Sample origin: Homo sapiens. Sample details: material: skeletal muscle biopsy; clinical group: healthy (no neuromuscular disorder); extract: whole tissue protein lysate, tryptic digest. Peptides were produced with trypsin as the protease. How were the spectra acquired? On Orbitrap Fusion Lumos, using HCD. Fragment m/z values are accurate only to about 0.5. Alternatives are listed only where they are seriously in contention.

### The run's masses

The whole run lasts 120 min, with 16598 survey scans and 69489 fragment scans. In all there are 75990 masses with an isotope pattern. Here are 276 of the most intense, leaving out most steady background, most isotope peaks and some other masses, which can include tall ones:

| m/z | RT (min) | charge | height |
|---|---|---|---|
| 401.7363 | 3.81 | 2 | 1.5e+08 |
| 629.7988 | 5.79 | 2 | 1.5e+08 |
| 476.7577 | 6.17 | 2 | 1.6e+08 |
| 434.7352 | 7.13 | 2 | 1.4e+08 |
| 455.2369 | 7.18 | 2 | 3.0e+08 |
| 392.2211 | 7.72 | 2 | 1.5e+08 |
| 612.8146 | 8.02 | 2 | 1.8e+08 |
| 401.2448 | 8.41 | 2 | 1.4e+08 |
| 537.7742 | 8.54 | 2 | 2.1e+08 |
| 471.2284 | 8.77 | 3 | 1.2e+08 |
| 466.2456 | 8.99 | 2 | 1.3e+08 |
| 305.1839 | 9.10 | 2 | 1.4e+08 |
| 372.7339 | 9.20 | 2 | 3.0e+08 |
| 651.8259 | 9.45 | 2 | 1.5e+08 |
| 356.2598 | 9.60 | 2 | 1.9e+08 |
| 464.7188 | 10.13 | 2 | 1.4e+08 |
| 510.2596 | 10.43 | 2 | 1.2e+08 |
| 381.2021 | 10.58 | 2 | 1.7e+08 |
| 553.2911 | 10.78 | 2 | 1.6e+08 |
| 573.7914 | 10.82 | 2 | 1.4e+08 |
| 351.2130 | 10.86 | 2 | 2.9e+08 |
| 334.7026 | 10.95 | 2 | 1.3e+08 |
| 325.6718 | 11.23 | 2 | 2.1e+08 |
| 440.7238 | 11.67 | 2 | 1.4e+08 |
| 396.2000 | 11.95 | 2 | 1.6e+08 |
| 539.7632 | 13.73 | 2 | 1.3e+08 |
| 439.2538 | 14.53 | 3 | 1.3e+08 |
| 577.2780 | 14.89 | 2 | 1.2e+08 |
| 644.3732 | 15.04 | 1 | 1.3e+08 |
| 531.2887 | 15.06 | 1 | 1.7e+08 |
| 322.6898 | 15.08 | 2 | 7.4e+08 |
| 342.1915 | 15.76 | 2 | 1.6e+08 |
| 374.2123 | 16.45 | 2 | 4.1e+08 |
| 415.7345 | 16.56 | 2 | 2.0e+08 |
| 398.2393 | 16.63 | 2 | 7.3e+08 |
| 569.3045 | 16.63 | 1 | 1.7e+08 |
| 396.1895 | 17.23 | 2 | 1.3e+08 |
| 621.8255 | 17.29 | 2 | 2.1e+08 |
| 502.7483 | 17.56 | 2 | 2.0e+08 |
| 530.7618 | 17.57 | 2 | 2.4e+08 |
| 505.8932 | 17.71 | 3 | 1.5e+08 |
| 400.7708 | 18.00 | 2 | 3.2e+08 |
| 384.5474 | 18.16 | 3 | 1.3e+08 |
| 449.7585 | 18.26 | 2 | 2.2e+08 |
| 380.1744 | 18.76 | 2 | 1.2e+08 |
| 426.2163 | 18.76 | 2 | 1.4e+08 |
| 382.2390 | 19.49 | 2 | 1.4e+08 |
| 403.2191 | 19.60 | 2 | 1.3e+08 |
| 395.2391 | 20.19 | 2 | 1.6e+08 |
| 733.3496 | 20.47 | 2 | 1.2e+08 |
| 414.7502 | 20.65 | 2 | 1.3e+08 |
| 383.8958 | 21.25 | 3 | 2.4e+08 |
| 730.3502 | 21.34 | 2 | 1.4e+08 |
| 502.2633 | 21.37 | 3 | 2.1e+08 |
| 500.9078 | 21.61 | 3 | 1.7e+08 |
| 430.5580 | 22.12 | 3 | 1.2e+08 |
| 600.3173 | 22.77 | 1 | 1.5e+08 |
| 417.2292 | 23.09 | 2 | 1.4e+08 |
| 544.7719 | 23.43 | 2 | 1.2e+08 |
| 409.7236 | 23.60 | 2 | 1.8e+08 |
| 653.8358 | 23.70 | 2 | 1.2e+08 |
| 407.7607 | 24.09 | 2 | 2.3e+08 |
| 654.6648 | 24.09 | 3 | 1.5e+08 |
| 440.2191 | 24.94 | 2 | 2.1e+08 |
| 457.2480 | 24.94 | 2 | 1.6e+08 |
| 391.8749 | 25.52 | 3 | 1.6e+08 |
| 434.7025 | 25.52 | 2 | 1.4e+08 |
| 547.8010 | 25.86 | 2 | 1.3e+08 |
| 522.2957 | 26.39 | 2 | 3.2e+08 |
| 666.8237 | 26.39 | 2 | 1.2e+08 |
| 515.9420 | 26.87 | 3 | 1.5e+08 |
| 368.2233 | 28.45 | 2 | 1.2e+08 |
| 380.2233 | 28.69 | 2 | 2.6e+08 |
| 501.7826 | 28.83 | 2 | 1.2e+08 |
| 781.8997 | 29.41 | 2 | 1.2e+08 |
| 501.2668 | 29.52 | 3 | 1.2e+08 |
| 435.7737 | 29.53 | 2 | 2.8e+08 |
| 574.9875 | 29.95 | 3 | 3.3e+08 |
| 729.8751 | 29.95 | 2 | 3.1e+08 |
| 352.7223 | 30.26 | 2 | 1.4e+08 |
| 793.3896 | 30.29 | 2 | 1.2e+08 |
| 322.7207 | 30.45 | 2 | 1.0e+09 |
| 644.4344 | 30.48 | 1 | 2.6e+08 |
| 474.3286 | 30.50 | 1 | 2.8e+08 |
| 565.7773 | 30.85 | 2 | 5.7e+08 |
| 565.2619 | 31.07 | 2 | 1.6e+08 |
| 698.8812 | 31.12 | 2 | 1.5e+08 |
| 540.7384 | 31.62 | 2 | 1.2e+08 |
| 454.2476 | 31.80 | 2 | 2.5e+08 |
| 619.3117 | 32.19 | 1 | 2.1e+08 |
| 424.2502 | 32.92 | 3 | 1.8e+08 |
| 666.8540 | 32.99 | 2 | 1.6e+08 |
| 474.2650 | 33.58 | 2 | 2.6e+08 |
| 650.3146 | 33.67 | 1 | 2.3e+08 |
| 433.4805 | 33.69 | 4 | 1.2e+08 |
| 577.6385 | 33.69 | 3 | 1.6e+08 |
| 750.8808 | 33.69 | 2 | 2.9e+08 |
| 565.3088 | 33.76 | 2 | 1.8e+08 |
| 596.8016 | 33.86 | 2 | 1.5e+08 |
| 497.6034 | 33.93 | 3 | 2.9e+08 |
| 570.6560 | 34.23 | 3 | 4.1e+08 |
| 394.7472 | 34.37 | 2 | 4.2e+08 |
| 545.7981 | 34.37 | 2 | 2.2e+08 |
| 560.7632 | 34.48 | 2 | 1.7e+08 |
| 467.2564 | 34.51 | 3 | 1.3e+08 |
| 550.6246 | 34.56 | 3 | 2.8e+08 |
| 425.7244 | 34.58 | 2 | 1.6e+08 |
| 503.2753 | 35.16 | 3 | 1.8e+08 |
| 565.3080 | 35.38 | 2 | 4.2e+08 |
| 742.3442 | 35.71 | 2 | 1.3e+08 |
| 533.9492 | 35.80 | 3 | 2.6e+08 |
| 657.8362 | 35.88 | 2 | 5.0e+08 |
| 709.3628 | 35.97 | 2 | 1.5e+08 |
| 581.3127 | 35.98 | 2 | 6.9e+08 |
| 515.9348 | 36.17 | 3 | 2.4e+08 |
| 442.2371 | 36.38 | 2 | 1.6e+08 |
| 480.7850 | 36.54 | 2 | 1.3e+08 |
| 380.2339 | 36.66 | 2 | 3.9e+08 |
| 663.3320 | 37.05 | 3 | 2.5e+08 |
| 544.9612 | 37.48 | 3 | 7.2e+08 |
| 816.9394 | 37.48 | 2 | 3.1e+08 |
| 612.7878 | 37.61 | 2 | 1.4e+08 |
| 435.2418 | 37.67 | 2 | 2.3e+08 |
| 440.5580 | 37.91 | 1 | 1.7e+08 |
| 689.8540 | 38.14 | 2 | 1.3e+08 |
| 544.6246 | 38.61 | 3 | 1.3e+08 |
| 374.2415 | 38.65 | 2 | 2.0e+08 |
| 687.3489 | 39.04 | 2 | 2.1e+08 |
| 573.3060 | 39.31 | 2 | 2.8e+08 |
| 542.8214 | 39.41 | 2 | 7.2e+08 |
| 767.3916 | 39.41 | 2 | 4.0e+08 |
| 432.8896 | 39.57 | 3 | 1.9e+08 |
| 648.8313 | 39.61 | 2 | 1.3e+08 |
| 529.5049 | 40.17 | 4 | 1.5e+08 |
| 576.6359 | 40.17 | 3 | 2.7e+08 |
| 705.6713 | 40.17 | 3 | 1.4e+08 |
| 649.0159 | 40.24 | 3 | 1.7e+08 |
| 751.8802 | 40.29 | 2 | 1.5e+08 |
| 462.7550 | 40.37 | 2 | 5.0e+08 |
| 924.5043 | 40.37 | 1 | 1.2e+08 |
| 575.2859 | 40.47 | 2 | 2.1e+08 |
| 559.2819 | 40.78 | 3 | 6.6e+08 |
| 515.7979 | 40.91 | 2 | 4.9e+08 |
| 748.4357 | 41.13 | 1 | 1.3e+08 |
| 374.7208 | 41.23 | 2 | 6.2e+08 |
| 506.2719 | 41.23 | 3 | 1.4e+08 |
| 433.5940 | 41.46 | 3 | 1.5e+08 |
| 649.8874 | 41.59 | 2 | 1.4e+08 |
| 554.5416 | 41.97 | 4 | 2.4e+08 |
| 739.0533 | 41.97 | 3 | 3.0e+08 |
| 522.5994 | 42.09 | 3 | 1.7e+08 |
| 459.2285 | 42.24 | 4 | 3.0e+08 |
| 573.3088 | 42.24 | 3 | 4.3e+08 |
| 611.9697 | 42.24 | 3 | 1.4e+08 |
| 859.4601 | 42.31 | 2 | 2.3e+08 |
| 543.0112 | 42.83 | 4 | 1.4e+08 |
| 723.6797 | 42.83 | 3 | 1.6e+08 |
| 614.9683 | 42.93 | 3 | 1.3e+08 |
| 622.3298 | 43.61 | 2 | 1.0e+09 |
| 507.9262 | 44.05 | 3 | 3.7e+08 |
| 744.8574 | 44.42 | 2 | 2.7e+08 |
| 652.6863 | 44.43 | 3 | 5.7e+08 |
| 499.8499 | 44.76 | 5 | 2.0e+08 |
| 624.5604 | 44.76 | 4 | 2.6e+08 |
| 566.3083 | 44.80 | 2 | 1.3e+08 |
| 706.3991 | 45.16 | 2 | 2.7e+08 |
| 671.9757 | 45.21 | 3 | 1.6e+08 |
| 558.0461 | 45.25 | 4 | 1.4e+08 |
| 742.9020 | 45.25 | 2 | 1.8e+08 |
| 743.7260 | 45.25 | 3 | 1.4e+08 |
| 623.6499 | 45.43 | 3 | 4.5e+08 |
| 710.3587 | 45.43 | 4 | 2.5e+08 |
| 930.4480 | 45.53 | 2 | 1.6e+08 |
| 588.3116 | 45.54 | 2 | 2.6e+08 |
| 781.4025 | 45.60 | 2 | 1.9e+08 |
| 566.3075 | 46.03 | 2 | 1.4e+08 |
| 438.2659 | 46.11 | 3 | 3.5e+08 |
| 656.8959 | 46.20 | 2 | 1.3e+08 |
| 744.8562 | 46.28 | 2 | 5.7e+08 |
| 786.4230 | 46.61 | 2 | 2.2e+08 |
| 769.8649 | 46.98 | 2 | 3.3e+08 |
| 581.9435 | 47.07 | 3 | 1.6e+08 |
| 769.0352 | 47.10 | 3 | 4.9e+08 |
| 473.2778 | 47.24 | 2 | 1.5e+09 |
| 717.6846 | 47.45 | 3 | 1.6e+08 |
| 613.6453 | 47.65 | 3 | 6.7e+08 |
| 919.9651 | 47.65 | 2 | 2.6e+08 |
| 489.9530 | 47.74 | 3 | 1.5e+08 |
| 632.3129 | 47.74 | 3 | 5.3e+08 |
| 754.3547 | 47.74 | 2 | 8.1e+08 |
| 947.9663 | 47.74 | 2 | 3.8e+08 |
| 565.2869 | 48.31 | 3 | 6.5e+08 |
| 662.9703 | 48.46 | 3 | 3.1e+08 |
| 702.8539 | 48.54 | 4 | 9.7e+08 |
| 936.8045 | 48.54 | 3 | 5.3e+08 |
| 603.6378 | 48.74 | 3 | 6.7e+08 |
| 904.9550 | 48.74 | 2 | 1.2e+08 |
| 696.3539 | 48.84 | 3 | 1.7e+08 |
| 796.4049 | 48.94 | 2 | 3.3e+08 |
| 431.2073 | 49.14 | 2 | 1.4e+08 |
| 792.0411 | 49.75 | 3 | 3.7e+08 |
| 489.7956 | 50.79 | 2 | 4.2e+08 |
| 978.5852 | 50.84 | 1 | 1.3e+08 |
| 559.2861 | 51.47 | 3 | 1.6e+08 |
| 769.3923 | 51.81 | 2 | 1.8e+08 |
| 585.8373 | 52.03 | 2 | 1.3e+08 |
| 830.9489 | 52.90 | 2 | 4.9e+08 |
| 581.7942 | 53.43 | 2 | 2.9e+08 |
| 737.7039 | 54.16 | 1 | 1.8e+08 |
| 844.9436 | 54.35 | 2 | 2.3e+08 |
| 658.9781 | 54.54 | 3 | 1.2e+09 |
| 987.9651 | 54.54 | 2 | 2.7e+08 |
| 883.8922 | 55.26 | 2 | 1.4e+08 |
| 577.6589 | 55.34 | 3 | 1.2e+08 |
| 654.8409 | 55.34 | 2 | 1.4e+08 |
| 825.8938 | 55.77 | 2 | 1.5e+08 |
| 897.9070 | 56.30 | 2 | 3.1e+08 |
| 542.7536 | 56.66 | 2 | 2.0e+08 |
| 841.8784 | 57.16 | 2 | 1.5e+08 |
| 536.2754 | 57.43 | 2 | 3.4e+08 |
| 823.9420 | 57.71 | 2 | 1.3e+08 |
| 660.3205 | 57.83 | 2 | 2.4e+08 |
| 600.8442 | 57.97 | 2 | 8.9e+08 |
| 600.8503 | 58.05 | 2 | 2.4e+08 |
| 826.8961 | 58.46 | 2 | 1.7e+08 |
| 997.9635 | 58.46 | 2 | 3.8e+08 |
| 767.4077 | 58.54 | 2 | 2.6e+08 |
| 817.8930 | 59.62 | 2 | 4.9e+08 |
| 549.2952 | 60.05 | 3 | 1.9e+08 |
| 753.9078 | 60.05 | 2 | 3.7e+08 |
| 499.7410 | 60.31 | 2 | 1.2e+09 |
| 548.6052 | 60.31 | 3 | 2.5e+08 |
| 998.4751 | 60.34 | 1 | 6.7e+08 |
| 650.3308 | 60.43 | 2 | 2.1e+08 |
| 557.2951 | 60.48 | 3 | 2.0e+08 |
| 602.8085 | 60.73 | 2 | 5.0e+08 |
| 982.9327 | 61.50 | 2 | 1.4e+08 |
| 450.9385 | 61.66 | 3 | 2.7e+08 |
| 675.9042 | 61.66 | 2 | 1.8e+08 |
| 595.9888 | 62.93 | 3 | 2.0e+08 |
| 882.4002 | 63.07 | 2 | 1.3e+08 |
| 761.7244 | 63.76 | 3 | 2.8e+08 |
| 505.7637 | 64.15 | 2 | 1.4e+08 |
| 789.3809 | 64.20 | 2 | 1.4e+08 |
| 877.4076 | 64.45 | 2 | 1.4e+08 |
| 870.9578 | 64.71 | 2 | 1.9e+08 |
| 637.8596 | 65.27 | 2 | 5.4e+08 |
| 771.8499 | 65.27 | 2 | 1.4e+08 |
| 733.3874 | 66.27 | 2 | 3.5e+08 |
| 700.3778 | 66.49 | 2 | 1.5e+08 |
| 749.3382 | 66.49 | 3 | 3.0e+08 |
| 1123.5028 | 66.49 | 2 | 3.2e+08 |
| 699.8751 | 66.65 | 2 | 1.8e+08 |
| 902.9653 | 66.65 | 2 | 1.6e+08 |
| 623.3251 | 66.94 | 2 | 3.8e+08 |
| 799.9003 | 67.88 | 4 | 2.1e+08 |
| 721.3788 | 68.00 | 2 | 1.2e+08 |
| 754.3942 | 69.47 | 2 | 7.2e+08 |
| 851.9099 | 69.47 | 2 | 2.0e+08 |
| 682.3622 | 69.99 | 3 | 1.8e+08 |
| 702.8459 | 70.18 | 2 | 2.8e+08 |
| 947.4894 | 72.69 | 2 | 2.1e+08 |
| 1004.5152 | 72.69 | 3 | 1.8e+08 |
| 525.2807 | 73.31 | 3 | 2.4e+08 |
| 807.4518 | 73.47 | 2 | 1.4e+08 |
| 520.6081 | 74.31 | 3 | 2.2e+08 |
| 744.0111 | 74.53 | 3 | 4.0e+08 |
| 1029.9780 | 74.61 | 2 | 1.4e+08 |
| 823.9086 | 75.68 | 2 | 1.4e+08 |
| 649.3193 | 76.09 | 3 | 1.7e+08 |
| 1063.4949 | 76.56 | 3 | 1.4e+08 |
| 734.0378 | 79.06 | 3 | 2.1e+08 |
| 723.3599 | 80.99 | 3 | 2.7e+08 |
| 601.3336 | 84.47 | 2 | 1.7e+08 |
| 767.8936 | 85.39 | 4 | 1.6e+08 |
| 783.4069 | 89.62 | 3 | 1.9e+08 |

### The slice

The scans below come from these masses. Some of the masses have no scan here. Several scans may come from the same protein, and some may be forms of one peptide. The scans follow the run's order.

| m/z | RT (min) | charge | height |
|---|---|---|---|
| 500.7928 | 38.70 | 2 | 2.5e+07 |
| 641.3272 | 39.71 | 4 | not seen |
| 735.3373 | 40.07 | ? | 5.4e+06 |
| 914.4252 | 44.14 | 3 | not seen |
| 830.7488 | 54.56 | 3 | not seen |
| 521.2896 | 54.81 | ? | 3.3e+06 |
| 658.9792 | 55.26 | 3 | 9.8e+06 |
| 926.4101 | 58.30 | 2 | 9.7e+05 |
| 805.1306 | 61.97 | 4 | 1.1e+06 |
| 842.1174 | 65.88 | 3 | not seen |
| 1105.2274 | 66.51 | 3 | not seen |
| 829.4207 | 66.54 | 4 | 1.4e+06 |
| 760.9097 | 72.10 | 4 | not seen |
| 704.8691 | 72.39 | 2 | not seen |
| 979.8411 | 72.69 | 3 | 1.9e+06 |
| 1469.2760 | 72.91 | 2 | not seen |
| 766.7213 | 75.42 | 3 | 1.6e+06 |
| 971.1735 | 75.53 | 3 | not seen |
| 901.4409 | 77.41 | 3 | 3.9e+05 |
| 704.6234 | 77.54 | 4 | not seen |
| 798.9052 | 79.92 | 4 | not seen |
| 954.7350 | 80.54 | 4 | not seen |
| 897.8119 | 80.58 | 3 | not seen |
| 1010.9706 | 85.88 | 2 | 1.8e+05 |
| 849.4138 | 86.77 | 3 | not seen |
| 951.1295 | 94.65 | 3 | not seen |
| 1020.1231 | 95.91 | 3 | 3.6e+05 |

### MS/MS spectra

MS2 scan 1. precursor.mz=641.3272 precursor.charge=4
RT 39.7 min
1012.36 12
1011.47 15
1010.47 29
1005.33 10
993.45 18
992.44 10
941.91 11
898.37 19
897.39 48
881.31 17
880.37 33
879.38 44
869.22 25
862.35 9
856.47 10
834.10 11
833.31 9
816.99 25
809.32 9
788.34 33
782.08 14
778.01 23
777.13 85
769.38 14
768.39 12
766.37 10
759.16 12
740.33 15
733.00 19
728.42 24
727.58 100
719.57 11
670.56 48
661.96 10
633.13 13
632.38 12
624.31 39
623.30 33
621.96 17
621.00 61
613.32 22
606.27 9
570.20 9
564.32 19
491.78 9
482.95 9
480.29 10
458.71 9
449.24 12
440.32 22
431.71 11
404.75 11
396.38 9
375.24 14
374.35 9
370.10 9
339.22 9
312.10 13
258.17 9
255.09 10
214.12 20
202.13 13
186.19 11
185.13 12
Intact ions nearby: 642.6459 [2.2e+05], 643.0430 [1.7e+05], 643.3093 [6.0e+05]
Candidate sequences:
- NSSGHAQGSAIVNVLDRPGPCQNLK | 0.99
From: Titin (TTN, Q8WZ42)
Ions assigned: y13 2+ 727.58, y14 2+ 777.13, y11 2+ or b19 3+ 621.00, y12 2+ 670.56, b10 897.39, b10-H2O 879.38, b11 1010.47, y16 2+ 869.22, b10 M+1 898.37, b11-NH3 993.45, b11 M+1 1011.47, b2 202.13, b10 2+ 449.24, b11-H2O 992.44, y8 856.47, y19 2+ 1005.33, b9-NH3 809.32, y3 374.35

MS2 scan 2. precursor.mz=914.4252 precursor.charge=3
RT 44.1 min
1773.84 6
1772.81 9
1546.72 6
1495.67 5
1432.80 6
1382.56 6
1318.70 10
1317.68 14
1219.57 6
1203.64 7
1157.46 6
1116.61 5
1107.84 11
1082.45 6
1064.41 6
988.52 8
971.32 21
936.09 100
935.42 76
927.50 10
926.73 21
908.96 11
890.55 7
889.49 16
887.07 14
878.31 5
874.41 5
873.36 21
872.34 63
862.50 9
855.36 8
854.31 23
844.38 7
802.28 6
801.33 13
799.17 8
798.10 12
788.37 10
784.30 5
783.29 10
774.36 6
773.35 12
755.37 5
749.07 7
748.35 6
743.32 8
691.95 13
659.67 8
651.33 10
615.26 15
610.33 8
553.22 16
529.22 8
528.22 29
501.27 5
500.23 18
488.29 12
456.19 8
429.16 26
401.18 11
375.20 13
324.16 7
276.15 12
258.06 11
Candidate sequences:
- TSCHVSWAPPENDGGSQVTHYIVEK | 0.99
From: Titin (TTN, Q8WZ42)
Ions assigned: y17 2+ 935.42, b8 872.34, b5 528.22, b4 429.16, b8-H2O 854.31, y18 2+ 971.32, b8 M+1 873.36, b18 2+ or y17-H2O 2+ 926.73, a5 500.23, y7 889.49, b6 615.26, y16 2+ 887.07, y12 1317.68, b7 801.33, y3 375.20, y2 276.15, y4 488.29, a7 773.35, y2-H2O 258.06, y20 2+ 1107.84, b7 2+ or a4 401.18, y5 651.33, y12 M+1 1318.70, y6 788.37, b7-H2O 783.29, y16 1772.81, b5 M+1 529.22, y12 2+ 659.67, y8 988.52, b8-H2O M+1 855.36, y7 M+1 890.55, y10 1203.64, a8 844.38, y16 M+1 1773.84, y14 1546.72, b7 M+1 802.28, y13 1432.80, y9 1116.61, b7-H2O M+1 784.30

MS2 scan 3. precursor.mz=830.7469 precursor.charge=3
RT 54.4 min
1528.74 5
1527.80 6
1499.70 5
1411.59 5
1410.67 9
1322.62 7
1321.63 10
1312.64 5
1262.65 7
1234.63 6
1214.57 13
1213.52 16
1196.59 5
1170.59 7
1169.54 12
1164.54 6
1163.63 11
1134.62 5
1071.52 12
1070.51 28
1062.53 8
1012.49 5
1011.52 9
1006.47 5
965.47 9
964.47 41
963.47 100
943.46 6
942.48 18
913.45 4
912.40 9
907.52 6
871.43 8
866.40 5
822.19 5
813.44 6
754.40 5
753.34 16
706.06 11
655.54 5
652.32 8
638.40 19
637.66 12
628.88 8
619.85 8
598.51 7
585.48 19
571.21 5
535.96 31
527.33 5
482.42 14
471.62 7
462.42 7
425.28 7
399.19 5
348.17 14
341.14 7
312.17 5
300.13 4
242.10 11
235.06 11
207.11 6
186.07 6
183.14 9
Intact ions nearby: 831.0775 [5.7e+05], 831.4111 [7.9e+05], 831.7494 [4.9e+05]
Candidate sequences:
- ETSRPNWAQVSATVPITSCSVEK | 0.99
From: Titin (TTN, Q8WZ42)
Ions assigned: y9 963.47, y9 M+1 964.47, b9 2+ 535.96, b9 1070.51, b10 2+ 585.48, b8 942.48, y7 753.34, y9 2+ 482.42, b9 M+1 1071.52, b10 1169.54, b13-H2O 2+ 706.06, y11 1163.63, y13 1321.63, b13-H2O 1410.67, b7 871.43, y10 1062.53, b11-H2O 2+ 619.85, b11 2+ 628.88, y6 652.32, b10 M+1 1170.59, y13 M+1 1322.62, y12 1234.63, b14 1527.80, b8 M+1 943.46, y11 M+1 1164.54, b13-H2O M+1 1411.59, b14 M+1 1528.74, b5 571.21, y7 M+1 754.40, y8 866.40, b3-H2O 300.13

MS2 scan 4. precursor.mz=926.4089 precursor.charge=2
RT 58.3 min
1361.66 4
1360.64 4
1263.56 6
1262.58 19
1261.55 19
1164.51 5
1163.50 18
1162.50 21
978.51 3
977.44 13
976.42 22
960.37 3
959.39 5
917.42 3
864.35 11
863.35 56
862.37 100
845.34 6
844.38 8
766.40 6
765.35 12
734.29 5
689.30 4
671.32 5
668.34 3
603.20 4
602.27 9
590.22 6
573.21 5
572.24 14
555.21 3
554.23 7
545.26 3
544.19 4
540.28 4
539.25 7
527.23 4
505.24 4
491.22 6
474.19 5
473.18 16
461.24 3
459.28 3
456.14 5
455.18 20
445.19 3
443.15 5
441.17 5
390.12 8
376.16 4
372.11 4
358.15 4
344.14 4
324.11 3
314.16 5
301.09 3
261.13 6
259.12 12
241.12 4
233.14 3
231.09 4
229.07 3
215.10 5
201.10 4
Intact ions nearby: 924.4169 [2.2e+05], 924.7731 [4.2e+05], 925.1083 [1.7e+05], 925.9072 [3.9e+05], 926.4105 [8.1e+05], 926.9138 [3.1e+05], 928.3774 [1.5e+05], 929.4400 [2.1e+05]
Candidate sequences:
- EEMTVVWN[Deamidated]PPEYDGGK | 0.98
From: Titin (TTN, Q8WZ42)
Ions assigned: y8 862.37, y8 M+1 863.35, y11 1262.58, y10 1163.50, b4-H2O 473.18, b5-H2O 572.24, y9 977.44, b2 259.12, y7 765.35, y8-H2O 844.38, b3 390.12, y5 539.25, b5 590.22, y3 261.13, y7 M+1 766.40, b4 491.22, y11 M+1 1263.56, y9-H2O 959.39, y10 M+1 1164.51, b5-H2O M+1 573.21, b6-H2O 671.32, y4-H2O 358.15, y4 376.16, y12 1361.66, b3-H2O 372.11, b2-H2O 241.12, a2 231.09, y5 M+1 540.28, b6 689.30, p-H2O 2+ 917.42, y9 M+1 978.51, y6 668.34

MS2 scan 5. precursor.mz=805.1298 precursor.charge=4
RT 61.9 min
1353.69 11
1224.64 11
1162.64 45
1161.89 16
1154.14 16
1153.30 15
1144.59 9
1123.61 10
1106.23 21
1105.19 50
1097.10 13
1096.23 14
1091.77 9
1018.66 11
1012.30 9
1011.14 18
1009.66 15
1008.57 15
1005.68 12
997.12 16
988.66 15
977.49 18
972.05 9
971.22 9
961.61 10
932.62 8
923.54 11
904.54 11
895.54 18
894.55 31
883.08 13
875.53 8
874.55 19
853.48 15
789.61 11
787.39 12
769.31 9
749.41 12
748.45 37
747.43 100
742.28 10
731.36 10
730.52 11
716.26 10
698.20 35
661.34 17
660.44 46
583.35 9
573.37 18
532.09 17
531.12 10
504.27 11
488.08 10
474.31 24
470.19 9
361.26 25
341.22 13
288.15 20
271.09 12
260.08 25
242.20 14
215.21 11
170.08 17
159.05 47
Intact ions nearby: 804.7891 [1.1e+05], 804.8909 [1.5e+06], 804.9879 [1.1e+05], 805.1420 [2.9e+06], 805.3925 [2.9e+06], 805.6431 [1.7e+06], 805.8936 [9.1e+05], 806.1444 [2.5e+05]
Candidate sequences:
- WTTDGSEIKTDEHYTVETDNFSSVLTIK via the M+1 peak | 0.50
From: Titin (TTN, Q8WZ42), if the peptide is right
Ions assigned: y7 747.43, b19 2+ 1105.19, imm. W 159.05, y6 660.44, y7 M+1 748.45, y8 894.55, a2 or y2 260.08, y3 361.26, y4 474.31, b2 288.15, y5 573.37, y27 3+ 1011.14, y8 M+1 895.54, y6 M+1 661.34, b20 2+ 1161.89, b17 2+ 997.12, y9 1008.57, y2-H2O 242.20, b15 2+ 883.08, y11 1224.64, b16-H2O 2+ 923.54, b4 504.27, y12 1353.69, y10 1123.61, b16 2+ 932.62

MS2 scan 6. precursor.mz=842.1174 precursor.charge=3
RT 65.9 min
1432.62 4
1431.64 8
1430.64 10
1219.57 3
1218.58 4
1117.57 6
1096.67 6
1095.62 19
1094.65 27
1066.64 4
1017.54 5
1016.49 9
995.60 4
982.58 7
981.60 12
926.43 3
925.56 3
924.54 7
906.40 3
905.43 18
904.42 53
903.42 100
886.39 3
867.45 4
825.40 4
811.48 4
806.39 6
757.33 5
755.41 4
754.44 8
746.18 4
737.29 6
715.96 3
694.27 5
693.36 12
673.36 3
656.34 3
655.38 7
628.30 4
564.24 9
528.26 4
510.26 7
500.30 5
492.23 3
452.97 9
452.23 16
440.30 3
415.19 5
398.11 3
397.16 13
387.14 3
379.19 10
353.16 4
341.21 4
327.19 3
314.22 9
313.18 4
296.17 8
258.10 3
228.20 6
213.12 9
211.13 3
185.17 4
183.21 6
Candidate sequences:
- VKAENIVGLGLPDTTIPIEC[Carbamidomethyl]QEK | 0.99
From: Titin (TTN, Q8WZ42)
Ions assigned: y7 903.42, y7 M+1 904.42, b11 1094.65, b11 M+1 1095.62, y7 2+ 452.23, b10 981.60, y5 693.36, y12 1430.64, y8 1016.49, y4 564.24, b7 754.44, y12 M+1 1431.64, b10 M+1 982.58, b6 655.38, b9 924.54, y9 1117.57, y6 806.39, b2 228.20, y8 M+1 1017.54, y5 M+1 694.27, b7 M+1 755.41, y10 1218.58, y3-NH3 387.14, b9 M+1 925.56, y2-H2O 258.10, y10 M+1 1219.57, b2-NH3 211.13, b6 M+1 656.34, y12 2+ 715.96

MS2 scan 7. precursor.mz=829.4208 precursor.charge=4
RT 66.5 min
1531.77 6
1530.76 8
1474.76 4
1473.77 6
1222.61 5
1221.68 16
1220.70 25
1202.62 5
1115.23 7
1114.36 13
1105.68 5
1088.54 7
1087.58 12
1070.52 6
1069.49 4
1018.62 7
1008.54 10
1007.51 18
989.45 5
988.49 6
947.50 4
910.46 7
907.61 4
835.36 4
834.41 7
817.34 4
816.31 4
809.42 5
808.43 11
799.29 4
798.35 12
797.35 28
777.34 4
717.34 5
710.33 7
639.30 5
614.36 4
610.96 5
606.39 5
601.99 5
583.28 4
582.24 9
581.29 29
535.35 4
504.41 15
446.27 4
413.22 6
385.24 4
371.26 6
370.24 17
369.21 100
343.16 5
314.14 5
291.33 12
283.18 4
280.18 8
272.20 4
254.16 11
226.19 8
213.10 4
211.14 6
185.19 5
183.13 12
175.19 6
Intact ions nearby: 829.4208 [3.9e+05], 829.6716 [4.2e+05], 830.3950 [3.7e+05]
Candidate sequences:
- VTAVNEYGPGVPTDVPKPVLASDPLSEPDPPR via the M+1 peak | 0.50
From: Titin (TTN, Q8WZ42), if the peptide is right
Ions assigned: y3 369.21, y5 581.29, y7 797.35, y9 1007.51, y3 M+1 370.24, y9 2+ 504.41, y21 2+ 1114.36, y5 2+ 291.33, b11 or b22-H2O 2+ 1087.58, y7 M+1 798.35, b2-H2O 183.13, b3-H2O or y2-H2O 254.16, y9 M+1 1008.54, y5 M+1 582.24, y6 710.33, y8 910.46, b8 834.41, b10 988.49, y1 175.19, b11-NH3 1070.52, b4 371.26, b24 2+ 1202.62, y3 2+ 185.19, b11-H2O 1069.49, b6 614.36, b7 777.34, b8-NH3 817.34, b8 M+1 835.36, b8-H2O 816.31

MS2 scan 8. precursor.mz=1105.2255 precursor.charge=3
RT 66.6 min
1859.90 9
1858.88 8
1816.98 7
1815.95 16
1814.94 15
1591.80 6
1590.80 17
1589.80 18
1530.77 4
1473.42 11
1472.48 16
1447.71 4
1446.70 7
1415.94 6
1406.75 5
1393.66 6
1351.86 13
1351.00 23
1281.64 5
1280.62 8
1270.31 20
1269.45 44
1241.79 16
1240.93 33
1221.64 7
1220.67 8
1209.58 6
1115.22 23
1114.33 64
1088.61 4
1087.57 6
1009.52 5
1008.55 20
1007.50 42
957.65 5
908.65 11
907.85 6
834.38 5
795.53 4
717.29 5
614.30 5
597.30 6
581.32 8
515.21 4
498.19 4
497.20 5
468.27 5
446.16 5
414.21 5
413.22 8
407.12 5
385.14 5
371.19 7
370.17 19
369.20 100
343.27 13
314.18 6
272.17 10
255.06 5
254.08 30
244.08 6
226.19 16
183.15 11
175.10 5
Candidate sequences:
- VTAVNEYGPGVPTDVPKPVLASDPLSEPDPPR | 0.90
From: Titin (TTN, Q8WZ42)
Ions assigned: y3 369.20, y21 2+ 1114.33, y25 2+ 1269.45, y9 1007.50, y24 2+ 1240.93, y2-H2O or b3-H2O 254.08, y26 2+ 1351.00, y9 M+1 1008.55, y3 M+1 370.17, y15 1589.80, y15 M+1 1590.80, y17 M+1 1815.95, y28 2+ 1472.48, y17 1814.94, a4 343.27, b2-H2O 183.15, y2 or b3 272.17, y12 1280.62, y5 581.32, y11 1209.58, a3 244.08, y17 2+ 907.85, y13 1393.66, b6-NH3 597.30, b11 1087.57, b28 2+ 1415.94, y1 175.10, y18 2+ 957.65, b5-NH3 468.27, b6 614.30, b8 834.38, y12 M+1 1281.64, y15 2+ 795.53, b11 M+1 1088.61

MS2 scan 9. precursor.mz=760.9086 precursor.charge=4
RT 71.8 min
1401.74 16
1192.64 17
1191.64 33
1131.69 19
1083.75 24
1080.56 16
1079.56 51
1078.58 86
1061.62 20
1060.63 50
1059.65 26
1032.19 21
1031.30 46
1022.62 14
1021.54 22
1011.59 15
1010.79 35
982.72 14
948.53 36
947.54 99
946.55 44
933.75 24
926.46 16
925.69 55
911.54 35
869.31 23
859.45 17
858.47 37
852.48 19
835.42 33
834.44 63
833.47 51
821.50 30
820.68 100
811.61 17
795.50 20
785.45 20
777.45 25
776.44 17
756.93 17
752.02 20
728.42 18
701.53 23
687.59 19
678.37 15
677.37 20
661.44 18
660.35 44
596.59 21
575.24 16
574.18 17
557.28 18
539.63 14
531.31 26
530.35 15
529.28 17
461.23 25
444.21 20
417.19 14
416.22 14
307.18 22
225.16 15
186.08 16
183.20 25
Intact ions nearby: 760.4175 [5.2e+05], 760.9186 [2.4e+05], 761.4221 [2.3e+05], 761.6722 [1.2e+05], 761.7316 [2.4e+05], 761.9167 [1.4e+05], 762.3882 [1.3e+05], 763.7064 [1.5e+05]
Candidate sequences:
- HSITLGWGKPVYDGGAPIIGYVVEMRPK | 0.99
From: Titin (TTN, Q8WZ42)
Ions assigned: b16 2+ 820.68, y9 1078.58, b8-H2O 834.44, b18 2+ 925.69, y9 M+1 1079.56, y19 2+ 1031.30, y5 660.35, y7 858.47, b20 2+ 1010.79, b8-H2O M+1 835.42, y10 1191.64, b10-H2O 1059.65, y4 531.31, b7-H2O 777.45, y12 2+ 701.53, b17 2+ 869.31, y8 1021.54, y10 2+ 596.59, b7 795.50, b8 852.48, y5 M+1 661.44, y10 M+1 1192.64, b16-H2O 2+ or y22 3+ 811.61, y7 M+1 859.45, y12 1401.74, b2 225.16, y8 M+1 1022.62, y18 2+ 982.72

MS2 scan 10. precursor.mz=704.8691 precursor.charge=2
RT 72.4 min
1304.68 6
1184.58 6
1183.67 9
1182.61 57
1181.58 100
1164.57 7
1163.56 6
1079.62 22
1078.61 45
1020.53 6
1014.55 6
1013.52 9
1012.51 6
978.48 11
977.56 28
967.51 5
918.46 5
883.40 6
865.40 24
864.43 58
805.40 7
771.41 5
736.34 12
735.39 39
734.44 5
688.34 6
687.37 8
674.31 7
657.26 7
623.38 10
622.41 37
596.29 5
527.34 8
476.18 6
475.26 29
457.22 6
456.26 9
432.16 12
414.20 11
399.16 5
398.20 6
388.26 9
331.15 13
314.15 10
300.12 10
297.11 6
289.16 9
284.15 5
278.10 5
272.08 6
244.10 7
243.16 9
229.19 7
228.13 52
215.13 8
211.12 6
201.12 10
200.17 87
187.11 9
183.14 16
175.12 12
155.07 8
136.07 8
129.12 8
Candidate sequences:
- NLCTLELFSVNR | 0.99
From: Titin (TTN, Q8WZ42)
Ions assigned: y10 1181.58, a2 200.17, y7 864.43, y10 M+1 1182.61, b2 228.13, y9 1078.61, y6 735.39, y5 622.41, y4 475.26, y8 977.56, y7 M+1 865.40, y9 M+1 1079.62, b3 331.15, y6 M+1 736.34, b4 432.16, y1 175.12, y8 M+1 978.48, b4-H2O 414.20, b3-NH3 314.15, y5 M+1 623.38, y3 388.26, y2 289.16, b5-H2O 527.34, y10-NH3 1164.57, b6 674.31, b6-NH3 657.26, y10-H2O 1163.56, y4 M+1 476.18, y2-NH3 272.08, b2-NH3 211.12

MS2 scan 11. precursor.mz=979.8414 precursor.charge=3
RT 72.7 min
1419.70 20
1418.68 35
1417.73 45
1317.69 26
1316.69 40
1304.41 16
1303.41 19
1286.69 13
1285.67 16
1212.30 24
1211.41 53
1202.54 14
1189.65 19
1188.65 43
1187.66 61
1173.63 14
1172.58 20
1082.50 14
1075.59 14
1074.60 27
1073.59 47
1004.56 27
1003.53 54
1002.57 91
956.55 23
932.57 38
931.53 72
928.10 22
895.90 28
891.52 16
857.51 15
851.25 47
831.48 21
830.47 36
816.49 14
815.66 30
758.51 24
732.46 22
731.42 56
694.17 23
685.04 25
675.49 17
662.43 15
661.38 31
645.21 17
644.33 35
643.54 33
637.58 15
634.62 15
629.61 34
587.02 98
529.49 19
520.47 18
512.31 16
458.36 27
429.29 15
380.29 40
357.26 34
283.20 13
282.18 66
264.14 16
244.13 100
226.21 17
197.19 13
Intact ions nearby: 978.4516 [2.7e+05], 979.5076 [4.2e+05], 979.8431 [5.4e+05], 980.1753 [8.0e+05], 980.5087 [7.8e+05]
Candidate sequences:
- FSPPSPPGKPVVTDITEN[Deamidated]AATVSWTLPK | 0.35
- FSPPSPPGKPVVTDITENAATVSWTLPK via the M+1 peak | 0.35
The extra dalton could be deamidation or an isotope peak.
From: Titin (TTN, Q8WZ42), if the peptide is right
Ions assigned, assuming the first: y2 244.13, y9 1002.57, y8 931.53, y6 731.42, y9 M+1 1003.53, y23 2+ 1211.41, y10 1073.59, y11 1188.65, y8 M+1 932.57, y7 830.47, y13 1418.68, y5 644.33, y3 357.26, y4 458.36, y12 1317.69, y6 M+1 732.46, y7 M+1 831.48, y13 M+1 1419.70, b12-H2O 1172.58, y11 M+1 1189.65, y2-H2O 226.21, y5 M+1 645.21, b4 429.29

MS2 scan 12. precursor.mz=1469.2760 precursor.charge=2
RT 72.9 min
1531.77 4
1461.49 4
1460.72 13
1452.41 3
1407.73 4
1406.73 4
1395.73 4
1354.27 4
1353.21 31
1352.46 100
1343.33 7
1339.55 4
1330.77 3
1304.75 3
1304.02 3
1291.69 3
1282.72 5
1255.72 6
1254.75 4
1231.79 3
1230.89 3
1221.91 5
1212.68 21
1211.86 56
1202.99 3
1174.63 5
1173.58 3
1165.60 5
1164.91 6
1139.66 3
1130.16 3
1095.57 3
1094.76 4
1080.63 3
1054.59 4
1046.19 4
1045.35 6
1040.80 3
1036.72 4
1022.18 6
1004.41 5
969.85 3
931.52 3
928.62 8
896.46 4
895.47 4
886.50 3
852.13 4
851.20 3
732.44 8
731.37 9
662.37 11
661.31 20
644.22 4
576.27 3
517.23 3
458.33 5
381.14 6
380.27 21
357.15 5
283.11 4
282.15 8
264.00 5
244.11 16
Candidate sequences:
- FSPPSPPGKPVVTDITEN[Deamidated]AATVSWTLPK | 0.70
From: Titin (TTN, Q8WZ42), if the peptide is right
Ions assigned: y26 2+ 1352.46, y23 2+ 1211.86, y2 244.11, y6 731.37, y19 2+ 1022.18, y3 357.15, y4 458.33, y14 1531.77, y5 644.22, y27 2+ 1395.73, b9 895.47, b14 1406.73, y8 931.52, b12-NH3 1173.58, b13 1291.69

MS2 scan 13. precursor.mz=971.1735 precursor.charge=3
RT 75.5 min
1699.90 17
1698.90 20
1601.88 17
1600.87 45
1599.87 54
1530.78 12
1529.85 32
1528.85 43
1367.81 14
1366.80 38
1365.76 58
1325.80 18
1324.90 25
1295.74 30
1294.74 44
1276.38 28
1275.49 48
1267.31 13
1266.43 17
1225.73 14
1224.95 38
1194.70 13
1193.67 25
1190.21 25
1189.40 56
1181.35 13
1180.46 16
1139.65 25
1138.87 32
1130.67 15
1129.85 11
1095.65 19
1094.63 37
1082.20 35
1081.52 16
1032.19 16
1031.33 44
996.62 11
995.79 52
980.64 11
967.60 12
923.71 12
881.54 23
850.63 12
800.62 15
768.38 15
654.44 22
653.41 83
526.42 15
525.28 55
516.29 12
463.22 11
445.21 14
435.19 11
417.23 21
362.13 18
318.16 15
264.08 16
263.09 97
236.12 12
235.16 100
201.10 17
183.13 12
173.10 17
Candidate sequences:
- YVVTATN[Deamidated]TAGSFVAYATVNVLDKPGPVR | 0.40
- YVVTATNTAGSFVAYATVN[Deamidated]VLDKPGPVR | 0.20
- YVVTATNTAGSFVAYATVNVLDKPGPVR via the M+1 peak | 0.05
From: Titin (TTN, Q8WZ42), if the peptide is right
Ions assigned, assuming the first: a2 235.16, b2 263.09, y6 653.41, y13 1365.76, y23 2+ 1189.40, y5 525.28, y15 1599.87, y19 2+ 995.79, y25 2+ 1275.49, y15 M+1 1600.87, y12 1294.74, y20 2+ 1031.33, y14 1528.85, y24 2+ 1224.95, y13 M+1 1366.80, y10 1094.63, y14 M+1 1529.85, y22 2+ 1138.87, y12 M+1 1295.74, y11 1193.67, y8 881.54, y6 M+1 654.44, y16 1698.90, y10 M+1 1095.65, b3 362.13, y16 M+1 1699.90, y21 2+ 1081.52, y5 M+1 526.42, y7 768.38, y15 2+ or b16-H2O 2+ 800.62, b6 2+ or y6-H2O 2+ 318.16, b4-H2O 445.21, y11 M+1 1194.70, y17 2+ 923.71, b5-H2O 516.29, b4 463.22, y9 980.64

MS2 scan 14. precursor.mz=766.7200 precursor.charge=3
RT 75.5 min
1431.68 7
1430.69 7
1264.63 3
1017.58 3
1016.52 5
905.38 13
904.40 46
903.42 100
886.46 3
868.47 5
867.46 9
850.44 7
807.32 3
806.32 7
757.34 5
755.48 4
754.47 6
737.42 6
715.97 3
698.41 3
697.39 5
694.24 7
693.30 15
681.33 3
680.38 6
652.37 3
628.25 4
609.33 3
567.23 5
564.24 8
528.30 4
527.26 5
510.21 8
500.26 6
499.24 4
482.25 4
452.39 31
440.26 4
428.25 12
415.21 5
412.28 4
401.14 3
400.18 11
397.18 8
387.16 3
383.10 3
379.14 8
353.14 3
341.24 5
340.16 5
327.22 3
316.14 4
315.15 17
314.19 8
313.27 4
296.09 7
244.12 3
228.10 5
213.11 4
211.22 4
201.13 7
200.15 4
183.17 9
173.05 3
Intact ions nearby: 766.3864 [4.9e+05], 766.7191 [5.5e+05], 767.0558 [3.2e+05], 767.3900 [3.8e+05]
Candidate sequences:
- AEN[Deamidated]IVGLGLPDTTIPIEC[Carbamidomethyl]QEK | 0.40
- AENIVGLGLPDTTIPIEC[Carbamidomethyl]QEK via the M+1 peak | 0.10
From: Titin (TTN, Q8WZ42), if the peptide is right
Ions assigned, assuming the first: y7 903.42, y7 M+1 904.40, y7 2+ 452.39, y5 693.30, b2-H2O 183.17, y4 564.24, b5-H2O 510.21, y6 806.32, y12 1430.69, b9-H2O 850.44, y5 M+1 694.24, b2 201.13, y12 M+1 1431.68, b7-H2O 680.38, b8-H2O 737.42, b6-H2O 567.23, y8 1016.52, y12 2+ 715.97, y8 M+1 1017.58, y3-NH3 387.16, b13-H2O 1264.63, y6 M+1 807.32, a2 173.05

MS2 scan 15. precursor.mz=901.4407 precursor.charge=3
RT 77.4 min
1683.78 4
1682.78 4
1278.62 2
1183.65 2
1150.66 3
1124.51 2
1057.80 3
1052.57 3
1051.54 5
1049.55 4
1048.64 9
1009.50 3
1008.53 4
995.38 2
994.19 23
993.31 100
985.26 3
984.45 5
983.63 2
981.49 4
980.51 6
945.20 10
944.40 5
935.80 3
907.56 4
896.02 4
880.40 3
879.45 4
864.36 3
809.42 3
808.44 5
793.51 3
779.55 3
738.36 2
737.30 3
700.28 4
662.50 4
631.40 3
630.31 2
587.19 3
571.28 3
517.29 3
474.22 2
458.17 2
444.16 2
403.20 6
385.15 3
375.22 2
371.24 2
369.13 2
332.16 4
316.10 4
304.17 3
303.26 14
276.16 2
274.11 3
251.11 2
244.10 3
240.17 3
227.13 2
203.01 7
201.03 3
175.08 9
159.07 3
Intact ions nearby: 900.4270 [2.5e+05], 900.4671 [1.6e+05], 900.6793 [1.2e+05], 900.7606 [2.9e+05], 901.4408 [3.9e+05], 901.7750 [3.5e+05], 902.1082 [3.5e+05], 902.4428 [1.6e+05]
Candidate sequences:
- AMLSWEPPLED[Dehydrated]GGSEITNYIVDKR | 0.45
- AMLSWEPPLEDGGSE[Dehydrated]ITNYIVDKR | 0.10
- AMLSWEPPLE[Dehydrated]DGGSEITNYIVDKR | 0.10
- AMLSWEPPLEDGGS[Dehydrated]EITNYIVDKR | 0.10
The doubt is over which residue is modified.
From: Titin (TTN, Q8WZ42), if the peptide is right
Ions assigned, assuming the first: y18 2+ 993.31, y2 303.26, y19-H2O 2+ 1048.64, y1 175.08, b2 203.01, b4 403.20, y17 2+ 944.40, b3 316.10, y16 2+ 896.02, b6-H2O 700.28, y7 907.56, y8 1008.53, y20 2+ 1150.66, imm. W 159.07, y19 2+ 1057.80, b5-H2O 571.28, y4 517.29, y8 M+1 1009.50, b4-H2O 385.15, y6 793.51

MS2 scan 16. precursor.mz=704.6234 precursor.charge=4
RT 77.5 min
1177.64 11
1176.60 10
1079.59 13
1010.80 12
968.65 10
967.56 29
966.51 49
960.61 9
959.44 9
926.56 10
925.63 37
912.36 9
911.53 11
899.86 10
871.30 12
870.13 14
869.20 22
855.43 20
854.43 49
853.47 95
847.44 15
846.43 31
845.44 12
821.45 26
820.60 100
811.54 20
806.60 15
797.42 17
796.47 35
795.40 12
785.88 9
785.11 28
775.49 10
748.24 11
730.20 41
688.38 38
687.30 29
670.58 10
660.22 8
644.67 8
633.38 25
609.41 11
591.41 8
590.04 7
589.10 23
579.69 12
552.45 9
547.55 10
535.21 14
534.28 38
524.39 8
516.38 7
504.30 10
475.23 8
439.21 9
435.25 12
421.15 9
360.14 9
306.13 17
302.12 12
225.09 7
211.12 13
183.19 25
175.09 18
Compared with scan 9, this peptide measures about 225.14 Da lighter. Shared peaks include that scan's b2, b7, b17 2+ and b18 2+. Moved by the same mass: scan 9's y4 to 306.13 (y2 here), y5 to 435.25 (y3 here), y7 to 633.38 (y5 here), y8 to 796.47 (y6 here), y9 to 853.47 (y7 here).
Candidate sequences:
- HSITLGWGKPVYDGGAPIIGYVVEMR | 0.99
From: Titin (TTN, Q8WZ42)
Ions assigned: y15 2+ or b16 2+ 820.60, y7 853.47, y8 966.51, y7 M+1 854.43, y4 534.28, b18 2+ 925.63, y6 796.47, y8 M+1 967.56, b15 2+ 785.11, y5 633.38, b11 2+ or y10 2+ 589.10, b17 2+ 869.20, b16-H2O 2+ or y15-H2O 2+ 811.54, y1 175.09, y2 306.13, y6 M+1 797.42, y4 M+1 535.21, y9 1079.59, b7 795.40, y3 435.25, b20 2+ or y19 2+ 1010.80, b6 609.41, y10 1176.60, b12 2+ 670.58, b4 439.21, b5 552.45, b4-H2O 421.15, b6-H2O 591.41, y4-H2O 516.38, b2 225.09

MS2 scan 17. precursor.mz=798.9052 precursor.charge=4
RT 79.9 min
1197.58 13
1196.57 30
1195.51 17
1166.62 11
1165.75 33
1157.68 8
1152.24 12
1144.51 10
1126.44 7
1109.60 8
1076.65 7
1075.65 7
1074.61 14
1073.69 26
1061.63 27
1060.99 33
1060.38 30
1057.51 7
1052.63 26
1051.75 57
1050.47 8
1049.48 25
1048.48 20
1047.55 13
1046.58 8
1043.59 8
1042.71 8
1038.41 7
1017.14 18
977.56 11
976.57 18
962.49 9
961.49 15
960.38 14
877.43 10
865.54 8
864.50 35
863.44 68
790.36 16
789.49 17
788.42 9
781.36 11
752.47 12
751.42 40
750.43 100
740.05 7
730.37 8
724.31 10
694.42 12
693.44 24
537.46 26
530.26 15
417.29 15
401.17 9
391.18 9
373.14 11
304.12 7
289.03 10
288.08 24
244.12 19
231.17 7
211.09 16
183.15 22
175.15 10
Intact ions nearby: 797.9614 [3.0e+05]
Candidate sequences:
- VNKDC[Carbamidomethyl]IFVAWDRPDSDGGSPIIGYLIER | 0.90
From: Titin (TTN, Q8WZ42)
Ions assigned: y6 750.43, y7 863.44, b19-H2O 2+ 1051.75, y6 M+1 751.42, y7 M+1 864.50, b21 2+ 1165.75, b19 2+ 1060.38, y9 1073.69, y9 2+ 537.46, y5 693.44, y8 976.57, b18 2+ 1017.14, y4 530.26, y3 417.29, y9 M+1 1074.61, b9 1047.55, y5 M+1 694.42, y8 M+1 977.56, y1 175.15, b7 877.43, b6 730.37, y2 304.12

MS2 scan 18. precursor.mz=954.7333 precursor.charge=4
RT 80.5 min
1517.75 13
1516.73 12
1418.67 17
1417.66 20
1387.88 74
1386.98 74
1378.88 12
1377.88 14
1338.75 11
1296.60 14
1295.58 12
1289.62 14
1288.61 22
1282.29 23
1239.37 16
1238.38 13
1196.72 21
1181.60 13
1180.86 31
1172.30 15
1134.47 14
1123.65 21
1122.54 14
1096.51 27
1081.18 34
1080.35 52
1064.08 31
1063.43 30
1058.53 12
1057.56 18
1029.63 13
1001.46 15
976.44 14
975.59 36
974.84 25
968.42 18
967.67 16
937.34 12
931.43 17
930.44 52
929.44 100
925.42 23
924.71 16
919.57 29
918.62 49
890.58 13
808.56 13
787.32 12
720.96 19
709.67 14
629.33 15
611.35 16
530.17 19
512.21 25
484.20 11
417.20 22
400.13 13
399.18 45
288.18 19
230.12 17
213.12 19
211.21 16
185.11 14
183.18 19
Candidate sequences:
- ETADLVWTKPLSDGGSPILGYVVECQKPGTAQWNR | 0.99
From: Titin (TTN, Q8WZ42)
Ions assigned: y8 929.44, y26 2+ 1386.98, y19 2+ 1080.35, y8 M+1 930.44, y16 2+ 918.62, b4-H2O 399.18, y22 2+ 1180.86, y29 3+ 1063.43, y30 3+ 1096.51, y17 2+ 974.84, b5-H2O 512.21, y11 1288.61, b4 417.20, y20 2+ or b10-H2O 1123.65, y12 1417.66, b5 530.17, b2-H2O 213.12, y9 1057.56, y12 M+1 1418.67, b6-H2O 611.35, y27 3+ 967.67, b6 629.33, y28 3+ 1001.46, y26-H2O 2+ 1377.88, y11 M+1 1289.62, y23 2+ 1238.38, y14 2+ 808.56, y13 M+1 1517.75, b4-H2O M+1 400.13, y9 M+1 1058.53, y13 1516.73

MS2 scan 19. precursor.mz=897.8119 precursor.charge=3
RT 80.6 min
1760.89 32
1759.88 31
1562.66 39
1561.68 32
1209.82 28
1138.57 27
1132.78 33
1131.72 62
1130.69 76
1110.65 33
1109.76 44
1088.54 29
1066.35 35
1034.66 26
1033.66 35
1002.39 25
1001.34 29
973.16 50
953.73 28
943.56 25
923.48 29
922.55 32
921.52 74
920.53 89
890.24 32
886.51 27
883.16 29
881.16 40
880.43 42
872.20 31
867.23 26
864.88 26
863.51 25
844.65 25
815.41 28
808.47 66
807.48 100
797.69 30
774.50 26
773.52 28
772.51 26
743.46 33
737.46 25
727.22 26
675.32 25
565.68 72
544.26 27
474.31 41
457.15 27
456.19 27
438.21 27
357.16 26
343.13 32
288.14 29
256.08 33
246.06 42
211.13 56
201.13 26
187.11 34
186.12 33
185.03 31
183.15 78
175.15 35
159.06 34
Candidate sequences:
- SSVSLSWGKPAYD[Dehydrated]GGSPIIGYLVEVK | 0.70
- SSVSLSWGKPAYDGGS[Dehydrated]PIIGYLVEVK | 0.10
The doubt is over which residue is modified.
From: Titin (TTN, Q8WZ42), if the peptide is right
Ions assigned, assuming the first: y7 807.48, y8 920.53, y10 1130.69, y7 M+1 808.47, y10 M+1 1131.72, y19 2+ 973.16, y21 2+ or b22 2+ 1109.76, y17 2+ 880.43, y2 or a3 246.06, y4 or b5 474.31, b16 M+1 1562.66, y20 2+ 1066.35, y9 1033.66, b2 175.15, imm. W 159.06, y17 M+1 1760.89, b16 1561.68, y17 1759.88, y23 2+ 1209.82, b6-NH3 544.26, b5-H2O or y4-H2O 456.19, b18 2+ 886.51, b16-H2O 2+ 772.51, y9 M+1 1034.66, y3-H2O 357.16

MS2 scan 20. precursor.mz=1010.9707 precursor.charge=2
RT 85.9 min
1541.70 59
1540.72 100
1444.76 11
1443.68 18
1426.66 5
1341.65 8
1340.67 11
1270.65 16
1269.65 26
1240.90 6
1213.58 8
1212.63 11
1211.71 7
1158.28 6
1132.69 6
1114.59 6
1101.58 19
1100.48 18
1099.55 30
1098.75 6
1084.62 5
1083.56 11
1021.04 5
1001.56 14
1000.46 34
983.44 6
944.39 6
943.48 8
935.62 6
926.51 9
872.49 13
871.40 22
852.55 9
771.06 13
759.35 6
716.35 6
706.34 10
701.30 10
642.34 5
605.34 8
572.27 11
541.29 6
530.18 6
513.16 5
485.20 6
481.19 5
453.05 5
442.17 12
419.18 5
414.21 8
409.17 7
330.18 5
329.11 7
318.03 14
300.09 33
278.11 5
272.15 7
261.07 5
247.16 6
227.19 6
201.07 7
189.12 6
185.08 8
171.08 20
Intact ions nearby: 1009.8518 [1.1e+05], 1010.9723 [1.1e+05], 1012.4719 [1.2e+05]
Candidate sequences:
- STEYPCAGLVEGLEYSFR | 0.99
From: Titin (TTN, Q8WZ42)
Ions assigned: y14 1540.72, y14 M+1 1541.70, y8 1000.46, b3-H2O 300.09, y9 1099.55, y11 1269.65, y7 871.40, b2-H2O 171.08, y9 M+1 1100.48, y13 1443.68, y11 M+1 1270.65, b3 318.03, y8 M+1 1001.56, y14 2+ 771.06, y7 M+1 872.49, y13 M+1 1444.76, y10 1212.63, y12 1340.67, y4 572.27, y5 701.30, y15 2+ 852.55, y12 M+1 1341.65, y10 M+1 1213.58, y3 409.17, y9-H2O 2+ 541.29, b2 189.12, y8-NH3 983.44, y13-NH3 1426.66, b4 481.19

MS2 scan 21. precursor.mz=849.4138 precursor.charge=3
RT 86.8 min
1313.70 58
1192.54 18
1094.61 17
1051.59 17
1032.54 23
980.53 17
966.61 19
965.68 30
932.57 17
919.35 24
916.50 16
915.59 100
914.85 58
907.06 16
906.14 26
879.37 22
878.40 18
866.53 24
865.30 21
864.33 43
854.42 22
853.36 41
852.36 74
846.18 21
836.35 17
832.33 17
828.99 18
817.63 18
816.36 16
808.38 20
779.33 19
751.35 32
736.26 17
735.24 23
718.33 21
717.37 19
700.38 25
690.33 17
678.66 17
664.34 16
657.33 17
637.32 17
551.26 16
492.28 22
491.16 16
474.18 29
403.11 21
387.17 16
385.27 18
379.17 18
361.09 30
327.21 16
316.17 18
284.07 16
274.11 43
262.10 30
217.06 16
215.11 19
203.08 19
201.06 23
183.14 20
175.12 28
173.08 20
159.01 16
Candidate sequences:
- AMLSWEPPLED[Dehydrated]GGSEITNYIVDK | 0.55
- AMLSWEPPLE[Dehydrated]DGGSEITNYIVDK | 0.15
- AMLSWEPPLEDGGS[Dehydrated]EITNYIVDK | 0.15
The doubt is over which residue is modified.
From: Titin (TTN, Q8WZ42), if the peptide is right
Ions assigned, assuming the first: y7 852.36, y17 2+ 914.85, y7 M+1 853.36, y6 751.35, y8 965.68, y3 361.09, y2 262.10, y4 474.18, a2 175.12, y16 2+ 866.53, b6 718.33, b4 403.11, b2 203.08, y8 M+1 966.61, b3 316.17, a6 690.33, y5 637.32, y9 1094.61, imm. W 159.01

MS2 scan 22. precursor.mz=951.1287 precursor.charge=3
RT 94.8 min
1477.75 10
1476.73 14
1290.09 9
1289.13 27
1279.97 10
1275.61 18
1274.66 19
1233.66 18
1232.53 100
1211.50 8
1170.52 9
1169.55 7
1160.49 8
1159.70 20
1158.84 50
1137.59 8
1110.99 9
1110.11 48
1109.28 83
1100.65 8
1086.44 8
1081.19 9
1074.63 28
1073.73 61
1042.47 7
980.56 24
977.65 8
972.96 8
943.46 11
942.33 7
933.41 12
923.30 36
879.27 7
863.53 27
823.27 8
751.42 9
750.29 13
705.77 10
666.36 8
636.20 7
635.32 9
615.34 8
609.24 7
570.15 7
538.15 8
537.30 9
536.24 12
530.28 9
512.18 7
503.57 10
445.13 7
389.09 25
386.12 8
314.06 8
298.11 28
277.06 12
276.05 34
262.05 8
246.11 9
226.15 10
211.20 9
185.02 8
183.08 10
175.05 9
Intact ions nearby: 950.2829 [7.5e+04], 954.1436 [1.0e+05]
Compared with scan 17, this peptide measures about 341.23 Da lighter. Shared peaks include scan 17's y1, y4, y6 and y7. Moved by the same mass: that scan's b6 to 389.09 (b3 here), b7 to 536.24 (b4 here).
Candidate sequences:
- DC[Carbamidomethyl]IFVAWDRPDSDGGSPIIGYLIER | 0.99
From: Titin (TTN, Q8WZ42)
Ions assigned: y22 2+ or a10 1232.53, y20 2+ 1109.28, y19 2+ or y9 1073.73, y21 2+ 1158.84, y17 2+ 923.30, b2 276.05, y7 863.53, y23 2+ 1289.13, b3 389.09, y18 2+ 980.56, y12 1274.66, y12 M+1 1275.61, y14 1476.73, y6 750.29, b4 536.24, y14 M+1 1477.75, y1 175.05, b5 635.32, y4 530.28, y11 2+ 609.24, y4-H2O 512.18, b19-H2O 2+ 1042.47

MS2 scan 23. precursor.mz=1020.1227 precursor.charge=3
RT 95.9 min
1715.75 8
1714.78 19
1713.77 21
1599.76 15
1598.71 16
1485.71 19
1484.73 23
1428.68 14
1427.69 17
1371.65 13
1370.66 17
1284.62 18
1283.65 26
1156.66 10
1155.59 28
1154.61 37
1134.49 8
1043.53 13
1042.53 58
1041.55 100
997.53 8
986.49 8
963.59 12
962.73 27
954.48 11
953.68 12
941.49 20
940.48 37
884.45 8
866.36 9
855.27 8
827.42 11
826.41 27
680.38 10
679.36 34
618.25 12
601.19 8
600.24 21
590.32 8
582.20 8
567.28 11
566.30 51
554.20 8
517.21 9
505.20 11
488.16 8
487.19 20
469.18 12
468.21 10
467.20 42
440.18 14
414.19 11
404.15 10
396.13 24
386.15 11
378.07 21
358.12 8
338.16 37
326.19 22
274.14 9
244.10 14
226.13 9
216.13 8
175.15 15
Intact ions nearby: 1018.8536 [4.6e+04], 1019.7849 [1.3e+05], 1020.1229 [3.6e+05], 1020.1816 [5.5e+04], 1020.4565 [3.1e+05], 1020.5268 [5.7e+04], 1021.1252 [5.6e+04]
Candidate sequences:
- ENC[Carbamidomethyl]TISWENPLDN[Deamidated]GGSEITNFIVEYR | 0.80
- ENC[Carbamidomethyl]TISWENPLDNGGSEITN[Deamidated]FIVEYR | 0.05
The doubt is over which residue is modified.
From: Titin (TTN, Q8WZ42)
Ions assigned, assuming the first: y8 1041.55, y8 M+1 1042.53, y4 566.30, y3 467.20, y2 338.16, y9 1154.61, y7 940.48, y5 679.36, y9 M+1 1155.59, y6 826.41, y10 1283.65, y13 1484.73, b5-H2O 600.24, b4-H2O 487.19, y7 M+1 941.49, y13 M+1 1485.71, y10 M+1 1284.62, y12 1427.69, y11 1370.66, y1 175.15, b2 244.10, y12 M+1 1428.68, y11 M+1 1371.65, b5 618.25, y6 M+1 827.42, b3-H2O 386.15, b4 505.20, y4 M+1 567.28, y5 M+1 680.38, b3 404.15, y3 M+1 468.21, b2-H2O 226.13, b9 1134.49, a5 590.32, a2 216.13

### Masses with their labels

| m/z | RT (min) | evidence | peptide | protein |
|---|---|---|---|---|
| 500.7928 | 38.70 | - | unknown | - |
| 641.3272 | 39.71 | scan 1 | NSSGHAQGSAIVNVLDRPGPCQNLK | TTN |
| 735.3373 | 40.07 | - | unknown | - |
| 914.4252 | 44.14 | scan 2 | TSCHVSWAPPENDGGSQVTHYIVEK | TTN |
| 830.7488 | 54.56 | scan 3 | ETSRPNWAQVSATVPITSCSVEK | TTN |
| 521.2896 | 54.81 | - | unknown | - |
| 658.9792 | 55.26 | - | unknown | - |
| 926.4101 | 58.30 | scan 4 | EEMTVVWN[Deamidated]PPEYDGGK | TTN |
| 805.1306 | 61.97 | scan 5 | WTTDGSEIKTDEHYTVETDNFSSVLTIK via the M+1 peak (only a guess) | TTN, if the peptide is right |
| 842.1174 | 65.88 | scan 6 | VKAENIVGLGLPDTTIPIEC[Carbamidomethyl]QEK | TTN |
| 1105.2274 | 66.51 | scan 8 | VTAVNEYGPGVPTDVPKPVLASDPLSEPDPPR | TTN |
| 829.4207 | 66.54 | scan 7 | VTAVNEYGPGVPTDVPKPVLASDPLSEPDPPR via the M+1 peak (uncertain) | TTN, if the peptide is right |
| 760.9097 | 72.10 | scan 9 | HSITLGWGKPVYDGGAPIIGYVVEMRPK | TTN |
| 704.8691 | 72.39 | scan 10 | NLCTLELFSVNR | TTN |
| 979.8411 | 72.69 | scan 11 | FSPPSPPGKPVVTDITEN[Deamidated]AATVSWTLPK (only a guess) | TTN, if the peptide is right |
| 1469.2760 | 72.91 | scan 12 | FSPPSPPGKPVVTDITEN[Deamidated]AATVSWTLPK (uncertain) | TTN, if the peptide is right |
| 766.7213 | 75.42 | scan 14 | AEN[Deamidated]IVGLGLPDTTIPIEC[Carbamidomethyl]QEK (only a guess) | TTN, if the peptide is right |
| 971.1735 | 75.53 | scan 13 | YVVTATN[Deamidated]TAGSFVAYATVNVLDKPGPVR (only a guess) | TTN, if the peptide is right |
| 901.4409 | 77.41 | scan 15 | AMLSWEPPLED[Dehydrated]GGSEITNYIVDKR (only a guess) | TTN, if the peptide is right |
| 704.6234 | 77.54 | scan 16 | HSITLGWGKPVYDGGAPIIGYVVEMR | TTN |
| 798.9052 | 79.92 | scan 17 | VNKDC[Carbamidomethyl]IFVAWDRPDSDGGSPIIGYLIER | TTN |
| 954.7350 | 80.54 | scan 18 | ETADLVWTKPLSDGGSPILGYVVECQKPGTAQWNR | TTN |
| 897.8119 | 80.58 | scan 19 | SSVSLSWGKPAYD[Dehydrated]GGSPIIGYLVEVK (uncertain) | TTN, if the peptide is right |
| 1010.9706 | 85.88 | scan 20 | STEYPCAGLVEGLEYSFR | TTN |
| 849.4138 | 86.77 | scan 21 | AMLSWEPPLED[Dehydrated]GGSEITNYIVDK (uncertain) | TTN, if the peptide is right |
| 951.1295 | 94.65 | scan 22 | DC[Carbamidomethyl]IFVAWDRPDSDGGSPIIGYLIER | TTN |
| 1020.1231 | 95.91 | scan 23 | ENC[Carbamidomethyl]TISWENPLDN[Deamidated]GGSEITNFIVEYR (site uncertain) | TTN |

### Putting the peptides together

- Scans 1, 2, 3, 4, 6, 8, 9, 10, 16, 17, 18, 20, 22 and 23: 14 peptides of Titin (TTN, Q8WZ42). These scans cover residues 18409-18431, 18745-18779, 18912-18936, 18943-18968, 19337-19352, 19438-19465, 19640-19664, 19699-19730, 20030-20057, 20075-20092, 20276-20287 and 20356-20378 of its 34350 residues. Scans 5, 7, 11, 12, 13, 14, 15, 19 and 21 may belong here too.